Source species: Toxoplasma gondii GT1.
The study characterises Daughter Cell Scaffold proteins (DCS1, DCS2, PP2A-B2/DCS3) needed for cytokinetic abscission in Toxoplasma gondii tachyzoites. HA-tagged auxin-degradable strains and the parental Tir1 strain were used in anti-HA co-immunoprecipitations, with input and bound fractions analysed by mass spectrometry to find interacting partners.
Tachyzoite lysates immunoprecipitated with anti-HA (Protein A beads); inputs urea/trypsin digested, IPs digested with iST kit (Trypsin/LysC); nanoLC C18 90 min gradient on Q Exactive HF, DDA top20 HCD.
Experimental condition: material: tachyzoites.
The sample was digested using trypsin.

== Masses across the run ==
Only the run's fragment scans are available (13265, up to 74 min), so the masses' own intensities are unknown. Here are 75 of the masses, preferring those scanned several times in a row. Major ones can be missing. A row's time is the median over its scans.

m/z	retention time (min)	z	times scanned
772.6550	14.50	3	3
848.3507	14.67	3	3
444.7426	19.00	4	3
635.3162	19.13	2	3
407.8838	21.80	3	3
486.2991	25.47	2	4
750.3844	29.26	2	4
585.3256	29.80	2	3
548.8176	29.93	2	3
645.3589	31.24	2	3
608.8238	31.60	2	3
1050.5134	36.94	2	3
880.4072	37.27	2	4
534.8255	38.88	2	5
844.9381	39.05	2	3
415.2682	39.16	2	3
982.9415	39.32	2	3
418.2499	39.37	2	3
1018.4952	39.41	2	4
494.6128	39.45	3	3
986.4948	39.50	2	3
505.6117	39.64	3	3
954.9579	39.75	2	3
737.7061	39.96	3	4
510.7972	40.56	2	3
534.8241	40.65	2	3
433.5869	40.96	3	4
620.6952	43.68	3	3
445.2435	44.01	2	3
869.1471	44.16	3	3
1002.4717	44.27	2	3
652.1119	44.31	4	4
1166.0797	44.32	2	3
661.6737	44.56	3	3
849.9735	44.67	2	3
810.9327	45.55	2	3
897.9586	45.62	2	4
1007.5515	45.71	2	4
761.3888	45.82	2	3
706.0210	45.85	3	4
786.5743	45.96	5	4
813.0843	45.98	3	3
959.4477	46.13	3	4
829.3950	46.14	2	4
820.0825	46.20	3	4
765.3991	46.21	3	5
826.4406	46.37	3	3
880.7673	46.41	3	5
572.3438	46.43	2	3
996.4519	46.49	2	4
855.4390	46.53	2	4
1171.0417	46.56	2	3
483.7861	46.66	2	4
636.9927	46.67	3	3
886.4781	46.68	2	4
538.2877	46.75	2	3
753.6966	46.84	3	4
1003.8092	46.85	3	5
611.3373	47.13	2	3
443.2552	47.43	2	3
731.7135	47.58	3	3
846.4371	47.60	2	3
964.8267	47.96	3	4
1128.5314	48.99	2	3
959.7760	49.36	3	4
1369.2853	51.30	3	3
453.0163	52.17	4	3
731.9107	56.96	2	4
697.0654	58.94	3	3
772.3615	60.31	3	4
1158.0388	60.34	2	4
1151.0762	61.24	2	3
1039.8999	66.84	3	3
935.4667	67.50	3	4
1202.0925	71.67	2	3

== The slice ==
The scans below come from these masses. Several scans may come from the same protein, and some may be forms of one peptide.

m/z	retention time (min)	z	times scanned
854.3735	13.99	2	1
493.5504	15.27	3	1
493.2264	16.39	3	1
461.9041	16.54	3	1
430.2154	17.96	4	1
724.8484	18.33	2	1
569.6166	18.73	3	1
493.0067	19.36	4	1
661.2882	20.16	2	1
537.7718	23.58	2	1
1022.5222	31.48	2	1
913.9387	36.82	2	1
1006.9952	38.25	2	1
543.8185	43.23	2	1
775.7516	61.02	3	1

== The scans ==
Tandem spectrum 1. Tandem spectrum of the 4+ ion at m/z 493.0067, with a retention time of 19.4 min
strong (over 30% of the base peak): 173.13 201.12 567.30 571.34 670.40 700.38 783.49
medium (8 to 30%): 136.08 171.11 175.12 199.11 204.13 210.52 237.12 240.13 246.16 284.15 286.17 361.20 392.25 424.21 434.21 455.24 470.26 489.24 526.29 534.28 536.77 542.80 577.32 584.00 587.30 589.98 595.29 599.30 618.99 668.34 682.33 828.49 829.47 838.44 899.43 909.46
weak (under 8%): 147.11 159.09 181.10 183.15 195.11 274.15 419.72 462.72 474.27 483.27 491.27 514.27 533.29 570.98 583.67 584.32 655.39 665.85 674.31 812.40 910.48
Best match: GGSGGRPASSAGAQKEPLWR 90%
Protein: RNA recognition motif-containing protein (TGGT1_265250, S7UGW5)
Peak labels: 175.12 = y1 | 361.20 = y2 | 571.34 = y4 | 286.17 = y4^2 | 700.38 = y5 | 542.80 = y9^2 | 570.98 = y16^3 | 589.98 = y17^3 | 618.99 = y18^3 | 470.26 = y7-NH3^2 | 534.28 = y9-NH3^2 | 434.21 = b11-H2O^2 | 462.72 = b12-H2O^2 | 159.09 = Imm-W

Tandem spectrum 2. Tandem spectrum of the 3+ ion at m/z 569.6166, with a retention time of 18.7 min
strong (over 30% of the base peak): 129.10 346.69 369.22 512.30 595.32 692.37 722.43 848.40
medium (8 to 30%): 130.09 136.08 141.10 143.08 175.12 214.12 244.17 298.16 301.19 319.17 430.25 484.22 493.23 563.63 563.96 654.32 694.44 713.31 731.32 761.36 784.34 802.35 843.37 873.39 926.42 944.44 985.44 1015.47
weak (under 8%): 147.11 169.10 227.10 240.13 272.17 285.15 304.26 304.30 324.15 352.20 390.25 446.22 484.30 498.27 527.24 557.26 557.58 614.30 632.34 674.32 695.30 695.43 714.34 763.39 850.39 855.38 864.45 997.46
Best match: AAAAGDKEETAPPEPPR 99%
Protein: RNA recognition motif-containing protein (TGGT1_265250, S7UGW5)
Peak labels: 175.12 = y1 | 272.17 = y2 | 369.22 = y3 | 498.27 = y4 | 595.32 = y5 | 298.16 = y5^2 | 692.37 = y6 | 346.69 = y6^2 | 864.45 = y8 | 143.08 = b2 | 214.12 = b3 | 285.15 = b4 | 714.34 = b8 | 843.37 = b9 | 944.44 = b10 | 1015.47 = b11 | 352.20 = y3-NH3 | 926.42 = b10-H2O | 997.46 = b11-H2O | 141.10 = internal-AP-CO | 169.10 = internal-AP | 227.10 = internal-PE | 324.15 = internal-PPE

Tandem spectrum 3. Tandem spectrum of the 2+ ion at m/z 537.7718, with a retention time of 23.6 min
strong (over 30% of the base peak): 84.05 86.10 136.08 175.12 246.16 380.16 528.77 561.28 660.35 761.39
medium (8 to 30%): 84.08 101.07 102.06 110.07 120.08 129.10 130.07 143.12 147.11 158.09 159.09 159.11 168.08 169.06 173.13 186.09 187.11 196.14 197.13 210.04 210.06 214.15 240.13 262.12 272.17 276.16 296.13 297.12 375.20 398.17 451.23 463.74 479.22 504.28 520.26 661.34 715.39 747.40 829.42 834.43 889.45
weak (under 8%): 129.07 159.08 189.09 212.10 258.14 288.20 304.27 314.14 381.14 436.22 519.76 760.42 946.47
Best match: QGQTVWEAR 99%
Protein: RNA recognition motif-containing protein (TGGT1_265250, S7UGW5)
Peak labels: 175.12 = y1 | 246.16 = y2 | 375.20 = y3 | 561.28 = y4 | 660.35 = y5 | 761.39 = y6 | 889.45 = y7 | 946.47 = y8 | 186.09 = b2 | 314.14 = b3 | 436.22 = y7-H2O^2 | 168.08 = b2-H2O | 169.06 = b2-NH3 | 296.13 = b3-H2O | 297.12 = b3-NH3 | 398.17 = b4-NH3 | 101.07 = a1 | 158.09 = a2 | 528.77 = parent-H2O^2 | 84.05 = Imm-E-H2O | 102.06 = Imm-E | 159.09 = Imm-W

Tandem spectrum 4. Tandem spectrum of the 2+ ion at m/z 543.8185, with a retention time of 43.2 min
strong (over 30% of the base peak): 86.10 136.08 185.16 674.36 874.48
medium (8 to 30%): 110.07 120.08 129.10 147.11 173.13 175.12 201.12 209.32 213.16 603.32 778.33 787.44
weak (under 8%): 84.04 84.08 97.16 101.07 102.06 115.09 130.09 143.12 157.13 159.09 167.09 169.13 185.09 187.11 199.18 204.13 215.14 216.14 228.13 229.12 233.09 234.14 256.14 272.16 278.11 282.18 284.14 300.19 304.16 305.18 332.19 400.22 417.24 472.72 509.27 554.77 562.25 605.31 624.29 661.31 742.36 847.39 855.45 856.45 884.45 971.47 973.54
Best match: LVSLAWLER 99%
Protein: CobW/P47K family protein (TGGT1_273990, S7WCJ7)
Peak labels: 175.12 = y1 | 304.16 = y2 | 417.24 = y3 | 603.32 = y4 | 674.36 = y5 | 787.44 = y6 | 874.48 = y7 | 973.54 = y8 | 213.16 = b2 | 300.19 = b3 | 400.22 = y3-NH3 | 282.18 = b3-H2O | 185.16 = a2 | 173.13 = internal-SL-CO | 187.11 = internal-VS | 201.12 = internal-SL | 272.16 = internal-SLA | 84.04 = Imm-E-H2O | 86.10 = Imm-L/I | 102.06 = Imm-E | 159.09 = Imm-W

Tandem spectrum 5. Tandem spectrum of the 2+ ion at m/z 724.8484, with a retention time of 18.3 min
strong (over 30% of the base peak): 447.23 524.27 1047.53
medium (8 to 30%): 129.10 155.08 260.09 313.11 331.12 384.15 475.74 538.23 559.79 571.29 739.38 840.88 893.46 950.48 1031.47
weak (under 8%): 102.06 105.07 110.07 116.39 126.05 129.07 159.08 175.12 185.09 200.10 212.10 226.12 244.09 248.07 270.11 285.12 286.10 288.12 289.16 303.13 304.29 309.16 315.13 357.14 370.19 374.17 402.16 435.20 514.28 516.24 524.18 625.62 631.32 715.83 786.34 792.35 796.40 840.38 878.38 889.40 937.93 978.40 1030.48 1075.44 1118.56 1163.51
Best match: SN(deam)GAAPGPGPAGPQGGR 98%
Protein: RNA recognition motif-containing protein (TGGT1_265250, S7UGW5)
Peak labels: 175.12 = y1 | 289.16 = y3 | 514.28 = y5 | 571.29 = y6 | 739.38 = y8 | 370.19 = y8^2 | 796.40 = y9 | 893.46 = y10 | 447.23 = y10^2 | 950.48 = y11 | 475.74 = y11^2 | 1047.53 = y12 | 524.27 = y12^2 | 559.79 = y13^2 | 260.09 = b3 | 331.12 = b4 | 402.16 = b5 | 313.11 = b4-H2O | 384.15 = b5-H2O | 538.23 = b7-H2O | 303.13 = a4 | 374.17 = a5 | 715.83 = parent-H2O^2 | 129.07 = internal-GA | 155.08 = internal-PG | 200.10 = internal-GAA | 212.10 = internal-GPG | 226.12 = internal-PQ | 244.09 = internal-N(deam)GA | 309.16 = internal-PGPG | 315.13 = internal-N(deam)GAA

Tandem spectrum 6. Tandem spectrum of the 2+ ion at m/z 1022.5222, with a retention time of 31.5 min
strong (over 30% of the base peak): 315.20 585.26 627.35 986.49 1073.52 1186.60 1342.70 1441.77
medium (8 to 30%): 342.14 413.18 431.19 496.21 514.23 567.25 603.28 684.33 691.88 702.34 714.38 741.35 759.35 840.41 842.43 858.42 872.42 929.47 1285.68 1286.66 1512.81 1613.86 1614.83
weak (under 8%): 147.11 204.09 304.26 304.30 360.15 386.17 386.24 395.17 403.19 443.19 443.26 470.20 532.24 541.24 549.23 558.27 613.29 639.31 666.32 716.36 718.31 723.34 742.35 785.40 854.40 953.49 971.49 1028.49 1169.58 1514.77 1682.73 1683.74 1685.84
Best match: SGSGAATAVGVLSGSGASPSGAPAK 99%
Protein: RNA recognition motif-containing protein (TGGT1_265250, S7UGW5)
Peak labels: 147.11 = y1 | 315.20 = y3 | 386.24 = y4 | 443.26 = y5 | 627.35 = y7 | 714.38 = y8 | 785.40 = y9 | 842.43 = y10 | 929.47 = y11 | 986.49 = y12 | 1073.52 = y13 | 1186.60 = y14 | 1285.68 = y15 | 1342.70 = y16 | 1441.77 = y17 | 1512.81 = y18 | 1613.86 = y19 | 360.15 = b5 | 431.19 = b6 | 532.24 = b7 | 603.28 = b8 | 702.34 = b9 | 759.35 = b10 | 858.42 = b11 | 1169.58 = y14-NH3 | 342.14 = b5-H2O | 413.18 = b6-H2O | 514.23 = b7-H2O | 585.26 = b8-H2O | 684.33 = b9-H2O | 741.35 = b10-H2O | 840.41 = b11-H2O | 953.49 = b12-H2O

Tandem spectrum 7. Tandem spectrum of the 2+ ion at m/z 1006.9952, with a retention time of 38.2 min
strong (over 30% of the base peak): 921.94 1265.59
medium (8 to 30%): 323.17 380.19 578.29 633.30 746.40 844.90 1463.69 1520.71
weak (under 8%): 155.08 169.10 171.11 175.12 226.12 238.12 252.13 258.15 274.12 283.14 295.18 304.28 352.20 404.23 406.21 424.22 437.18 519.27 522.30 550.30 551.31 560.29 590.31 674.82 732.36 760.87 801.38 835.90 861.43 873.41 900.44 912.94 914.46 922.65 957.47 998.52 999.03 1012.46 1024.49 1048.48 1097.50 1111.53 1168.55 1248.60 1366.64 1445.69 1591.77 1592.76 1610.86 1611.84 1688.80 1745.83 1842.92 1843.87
Best match: VAPGPAGPTPGSYDGVASWAR 99%
Protein: RNA recognition motif-containing protein (TGGT1_265250, S7UGW5)
Peak labels: 175.12 = y1 | 519.27 = y4 | 590.31 = y5 | 746.40 = y7 | 861.43 = y8 | 1024.49 = y9 | 1111.53 = y10 | 1168.55 = y11 | 1265.59 = y12 | 633.30 = y12^2 | 1366.64 = y13 | 1463.69 = y14 | 732.36 = y14^2 | 1520.71 = y15 | 760.87 = y15^2 | 1591.77 = y16 | 1688.80 = y17 | 844.90 = y17^2 | 1745.83 = y18 | 873.41 = y18^2 | 921.94 = y19^2 | 957.47 = y20^2 | 171.11 = b2 | 550.30 = b7 | 674.82 = y13-H2O^2 | 1445.69 = y14-H2O | 835.90 = y17-H2O^2 | 912.94 = y19-H2O^2 | 404.23 = b5-H2O | 522.30 = a7 | 155.08 = internal-PG | 169.10 = internal-AP | 226.12 = internal-APG | 252.13 = internal-PGP | 258.15 = internal-VAS | 283.14 = internal-GPAG | 323.17 = internal-APGP | 380.19 = internal-PGPAG | 424.22 = internal-PAGPT | 1592.76 = y16 isotope

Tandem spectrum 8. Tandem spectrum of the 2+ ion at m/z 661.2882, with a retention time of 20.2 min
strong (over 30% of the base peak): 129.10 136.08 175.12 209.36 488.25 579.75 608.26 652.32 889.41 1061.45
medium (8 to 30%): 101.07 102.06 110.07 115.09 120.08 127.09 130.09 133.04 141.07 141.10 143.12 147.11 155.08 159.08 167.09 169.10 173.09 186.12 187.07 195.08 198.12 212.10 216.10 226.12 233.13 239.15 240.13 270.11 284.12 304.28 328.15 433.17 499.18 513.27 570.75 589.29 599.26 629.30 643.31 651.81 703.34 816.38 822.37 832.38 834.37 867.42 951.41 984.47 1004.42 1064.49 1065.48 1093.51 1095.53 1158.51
Best match: YPGDGGDATPSER 99%
Protein: RNA recognition motif-containing protein (TGGT1_265250, S7UGW5)
Peak labels: 175.12 = y1 | 488.25 = y4 | 589.29 = y5 | 832.38 = y8 | 889.41 = y9 | 1004.42 = y10 | 1061.45 = y11 | 1158.51 = y12 | 579.75 = y12^2 | 433.17 = b4 | 643.31 = y6-NH3 | 570.75 = y12-H2O^2 | 233.13 = a2 | 270.11 = internal-PGD | 499.18 = internal-PGDGGD | 102.06 = Imm-E | 136.08 = Imm-Y

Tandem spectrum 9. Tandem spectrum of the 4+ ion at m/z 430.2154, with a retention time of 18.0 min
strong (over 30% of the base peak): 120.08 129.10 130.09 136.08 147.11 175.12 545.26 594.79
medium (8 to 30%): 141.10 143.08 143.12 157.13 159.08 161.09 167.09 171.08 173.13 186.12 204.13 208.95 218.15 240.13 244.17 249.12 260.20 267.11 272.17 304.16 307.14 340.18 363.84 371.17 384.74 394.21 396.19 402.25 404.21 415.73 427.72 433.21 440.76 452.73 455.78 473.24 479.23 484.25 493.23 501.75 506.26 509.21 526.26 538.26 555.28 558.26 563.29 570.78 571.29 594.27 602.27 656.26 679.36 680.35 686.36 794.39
Best match: STGNGIVSHADAGGYRR 90%
Protein: RNA recognition motif-containing protein (TGGT1_265250, S7UGW5)
Peak labels: 175.12 = y1 | 679.36 = y6 | 340.18 = y6^2 | 794.39 = y7 | 433.21 = y8^2 | 501.75 = y9^2 | 545.26 = y10^2 | 363.84 = y10^3 | 493.23 = y9-NH3^2 | 171.08 = b2-H2O | 161.09 = a2 | 136.08 = Imm-Y

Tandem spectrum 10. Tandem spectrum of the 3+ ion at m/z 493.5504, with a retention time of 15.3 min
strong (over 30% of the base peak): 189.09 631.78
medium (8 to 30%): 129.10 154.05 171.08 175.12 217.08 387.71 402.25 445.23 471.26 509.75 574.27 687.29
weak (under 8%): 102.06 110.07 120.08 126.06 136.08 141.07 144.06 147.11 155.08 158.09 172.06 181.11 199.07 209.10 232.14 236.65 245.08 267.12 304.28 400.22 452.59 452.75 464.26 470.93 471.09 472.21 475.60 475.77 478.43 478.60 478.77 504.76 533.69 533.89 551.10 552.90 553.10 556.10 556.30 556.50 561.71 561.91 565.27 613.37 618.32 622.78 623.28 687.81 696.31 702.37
Best match: SEDEEDRSEGLGR 99%
Protein: CobW/P47K family protein (TGGT1_273990, S7WCJ7)
Peak labels: 175.12 = y1 | 232.14 = y2 | 402.25 = y4 | 618.32 = y6 | 387.71 = y7^2 | 445.23 = y8^2 | 509.75 = y9^2 | 574.27 = y10^2 | 631.78 = y11^2 | 696.31 = y12^2 | 217.08 = b2 | 158.09 = y1-NH3 | 565.27 = y10-H2O^2 | 622.78 = y11-H2O^2 | 623.28 = y11-NH3^2 | 687.29 = y12-H2O^2 | 199.07 = b2-H2O | 189.09 = a2 | 245.08 = internal-ED | 102.06 = Imm-E

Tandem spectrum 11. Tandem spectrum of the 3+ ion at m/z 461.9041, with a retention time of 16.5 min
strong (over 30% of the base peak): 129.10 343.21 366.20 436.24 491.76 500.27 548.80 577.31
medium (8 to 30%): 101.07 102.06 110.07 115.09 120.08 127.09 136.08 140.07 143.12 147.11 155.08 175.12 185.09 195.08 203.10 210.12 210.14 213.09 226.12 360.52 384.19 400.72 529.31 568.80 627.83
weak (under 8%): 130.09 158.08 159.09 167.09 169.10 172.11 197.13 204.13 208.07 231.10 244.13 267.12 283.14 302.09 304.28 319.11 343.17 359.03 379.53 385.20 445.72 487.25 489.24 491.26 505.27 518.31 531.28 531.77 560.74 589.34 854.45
Best match: ETGPQADRPSGIR 99%
Protein: RNA recognition motif-containing protein (TGGT1_265250, S7UGW5)
Peak labels: 175.12 = y1 | 529.31 = y5 | 343.21 = y6^2 | 400.72 = y7^2 | 436.24 = y8^2 | 500.27 = y9^2 | 548.80 = y10^2 | 366.20 = y10^3 | 577.31 = y11^2 | 627.83 = y12^2 | 231.10 = b2 | 854.45 = y8-NH3 | 491.26 = y9-H2O^2 | 491.76 = y9-NH3^2 | 568.80 = y11-NH3^2 | 213.09 = b2-H2O | 102.06 = a1 | 203.10 = a2 | 127.09 = internal-GP-CO | 155.08 = internal-GP | 185.09 = internal-PS | 226.12 = internal-PQ | 283.14 = internal-GPQ | 384.19 = internal-TGPQ | 101.07 = Imm-Q

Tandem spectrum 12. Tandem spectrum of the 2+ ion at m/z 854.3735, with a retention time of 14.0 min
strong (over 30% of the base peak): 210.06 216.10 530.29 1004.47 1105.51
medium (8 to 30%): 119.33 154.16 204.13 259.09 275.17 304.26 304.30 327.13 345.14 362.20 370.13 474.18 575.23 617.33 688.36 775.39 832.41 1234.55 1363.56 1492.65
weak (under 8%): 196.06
Best match: SQEEETGDGSASPASAGK 99%
Protein: RNA recognition motif-containing protein (TGGT1_265250, S7UGW5)
Peak labels: 204.13 = y2 | 275.17 = y3 | 362.20 = y4 | 530.29 = y6 | 617.33 = y7 | 688.36 = y8 | 775.39 = y9 | 832.41 = y10 | 1004.47 = y12 | 1105.51 = y13 | 1234.55 = y14 | 1492.65 = y16 | 216.10 = b2 | 345.14 = b3 | 474.18 = b4 | 327.13 = b3-H2O | 259.09 = internal-EE

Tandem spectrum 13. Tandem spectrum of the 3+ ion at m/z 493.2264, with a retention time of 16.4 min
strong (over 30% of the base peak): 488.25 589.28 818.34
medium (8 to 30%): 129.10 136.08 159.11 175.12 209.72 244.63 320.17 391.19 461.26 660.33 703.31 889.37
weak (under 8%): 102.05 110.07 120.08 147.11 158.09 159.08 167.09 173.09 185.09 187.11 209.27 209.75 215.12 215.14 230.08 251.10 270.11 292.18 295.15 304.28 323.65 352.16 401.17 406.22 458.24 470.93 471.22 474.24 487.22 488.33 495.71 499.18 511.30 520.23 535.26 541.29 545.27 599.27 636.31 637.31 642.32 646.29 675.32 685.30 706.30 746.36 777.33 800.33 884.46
Compared with scan 8, this peptide measures about 156.10 Da heavier. Shared peaks include scan 8's y1 and y4. Shifted by that mass: that scan's b4 to 589.28 (b5 here).
Best match: RYPGDGGDATPSER 99%
Protein: RNA recognition motif-containing protein (TGGT1_265250, S7UGW5)
Peak labels: 175.12 = y1 | 391.19 = y3 | 488.25 = y4 | 244.63 = y4^2 | 660.33 = y6 | 320.17 = b2 | 474.24 = b4 | 589.28 = b5 | 646.29 = b6 | 323.65 = b6^2 | 703.31 = b7 | 352.16 = b7^2 | 818.34 = b8 | 889.37 = b9 | 495.71 = b10^2 | 158.09 = y1-NH3 | 471.22 = y4-NH3 | 642.32 = y6-H2O | 685.30 = b7-H2O | 800.33 = b8-H2O | 292.18 = a2 | 675.32 = a7 | 487.22 = parent-H2O^3 | 173.09 = internal-AT | 185.09 = internal-PS | 230.08 = internal-GDG | 270.11 = internal-PGD | 499.18 = internal-PGDGGD | 102.05 = Imm-E | 136.08 = Imm-Y

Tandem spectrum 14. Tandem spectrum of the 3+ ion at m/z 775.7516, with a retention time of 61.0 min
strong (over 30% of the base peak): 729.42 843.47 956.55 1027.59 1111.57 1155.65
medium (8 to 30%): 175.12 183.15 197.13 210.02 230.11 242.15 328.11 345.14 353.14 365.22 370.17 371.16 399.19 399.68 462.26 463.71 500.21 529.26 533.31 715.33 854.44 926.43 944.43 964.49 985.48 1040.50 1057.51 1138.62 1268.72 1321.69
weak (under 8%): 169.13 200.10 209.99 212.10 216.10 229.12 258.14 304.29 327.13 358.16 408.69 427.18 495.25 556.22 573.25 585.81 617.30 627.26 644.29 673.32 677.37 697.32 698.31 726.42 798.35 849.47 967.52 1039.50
Best match: QSEVEAATQLLQALNPVASLSR 99%
Protein: CobW/P47K family protein (TGGT1_273990, S7WCJ7)
Peak labels: 175.12 = y1 | 462.26 = y4 | 533.31 = y5 | 729.42 = y7 | 365.22 = y7^2 | 843.47 = y8 | 956.55 = y9 | 1027.59 = y10 | 1155.65 = y11 | 1268.72 = y12 | 216.10 = b2 | 345.14 = b3 | 573.25 = b5 | 644.29 = b6 | 715.33 = b7 | 944.43 = b9 | 1057.51 = b10 | 1138.62 = y11-NH3 | 327.13 = b3-H2O | 328.11 = b3-NH3 | 427.18 = b4-NH3 | 556.22 = b5-NH3 | 627.26 = b6-NH3 | 697.32 = b7-H2O | 698.31 = b7-NH3 | 798.35 = b8-H2O | 926.43 = b9-H2O | 1039.50 = b10-H2O | 1040.50 = b10-NH3 | 169.13 = internal-PV-CO | 197.13 = internal-PV | 200.10 = internal-QA | 212.10 = internal-NP | 229.12 = internal-EV | 230.11 = internal-TQ | 242.15 = internal-QL | 258.14 = internal-VAS | 358.16 = internal-EVE

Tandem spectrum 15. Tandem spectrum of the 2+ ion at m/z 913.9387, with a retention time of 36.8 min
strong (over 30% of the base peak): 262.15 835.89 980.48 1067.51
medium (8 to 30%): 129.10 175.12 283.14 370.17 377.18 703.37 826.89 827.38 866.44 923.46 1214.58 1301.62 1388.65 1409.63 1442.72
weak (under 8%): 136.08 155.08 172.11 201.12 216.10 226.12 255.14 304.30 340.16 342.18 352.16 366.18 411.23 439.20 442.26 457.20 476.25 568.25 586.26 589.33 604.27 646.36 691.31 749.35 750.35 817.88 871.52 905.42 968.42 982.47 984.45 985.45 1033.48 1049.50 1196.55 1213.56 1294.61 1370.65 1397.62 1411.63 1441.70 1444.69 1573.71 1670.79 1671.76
Best match: GVPGQSSFSGGYGGLVDSR 99%
Protein: RNA recognition motif-containing protein (TGGT1_265250, S7UGW5)
Peak labels: 175.12 = y1 | 262.15 = y2 | 377.18 = y3 | 476.25 = y4 | 589.33 = y5 | 646.36 = y6 | 703.37 = y7 | 866.44 = y8 | 923.46 = y9 | 980.48 = y10 | 1067.51 = y11 | 1214.58 = y12 | 1301.62 = y13 | 1388.65 = y14 | 1573.71 = y16 | 1670.79 = y17 | 835.89 = y17^2 | 1049.50 = y11-H2O | 1370.65 = y14-H2O | 826.89 = y17-H2O^2 | 827.38 = y17-NH3^2 | 129.10 = a2 | 905.42 = parent-NH3^2 | 155.08 = internal-PG | 216.10 = internal-QS | 283.14 = internal-PGQ | 370.17 = internal-PGQS | 457.20 = internal-PGQSS | 604.27 = internal-PGQSSF | 136.08 = Imm-Y

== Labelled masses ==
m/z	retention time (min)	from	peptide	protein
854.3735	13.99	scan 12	SQEEETGDGSASPASAGK	RNA recognition motif-containing protein (S7UGW5)
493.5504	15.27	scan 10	SEDEEDRSEGLGR	CobW/P47K family protein (S7WCJ7)
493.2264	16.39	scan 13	RYPGDGGDATPSER	RNA recognition motif-containing protein (S7UGW5)
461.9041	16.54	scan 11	ETGPQADRPSGIR	RNA recognition motif-containing protein (S7UGW5)
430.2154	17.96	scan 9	STGNGIVSHADAGGYRR	RNA recognition motif-containing protein (S7UGW5)
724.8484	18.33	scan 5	SN(deam)GAAPGPGPAGPQGGR	RNA recognition motif-containing protein (S7UGW5)
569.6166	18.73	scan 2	AAAAGDKEETAPPEPPR	RNA recognition motif-containing protein (S7UGW5)
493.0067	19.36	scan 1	GGSGGRPASSAGAQKEPLWR	RNA recognition motif-containing protein (S7UGW5)
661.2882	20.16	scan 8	YPGDGGDATPSER	RNA recognition motif-containing protein (S7UGW5)
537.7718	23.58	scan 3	QGQTVWEAR	RNA recognition motif-containing protein (S7UGW5)
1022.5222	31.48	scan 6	SGSGAATAVGVLSGSGASPSGAPAK	RNA recognition motif-containing protein (S7UGW5)
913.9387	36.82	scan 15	GVPGQSSFSGGYGGLVDSR	RNA recognition motif-containing protein (S7UGW5)
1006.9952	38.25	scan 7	VAPGPAGPTPGSYDGVASWAR	RNA recognition motif-containing protein (S7UGW5)
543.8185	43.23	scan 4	LVSLAWLER	CobW/P47K family protein (S7WCJ7)
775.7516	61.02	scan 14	QSEVEAATQLLQALNPVASLSR	CobW/P47K family protein (S7WCJ7)

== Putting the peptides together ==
- Scans 1, 2, 3, 5, 6, 7, 8, 9, 11, 12, 13 and 15: 12 peptides of RNA recognition motif-containing protein (TGGT1_265250, S7UGW5). These scans cover residues 94-111, 168-203, 414-430, 510-526, 883-907, 984-1003, 1081-1101, 1150-1162, 1205-1213 and 1370-1383 of its 1564 residues.
- Scans 4, 10 and 14: 3 peptides of CobW/P47K family protein (TGGT1_273990, S7WCJ7). These scans cover residues 338-359, 455-467 and 482-490 of its 670 residues.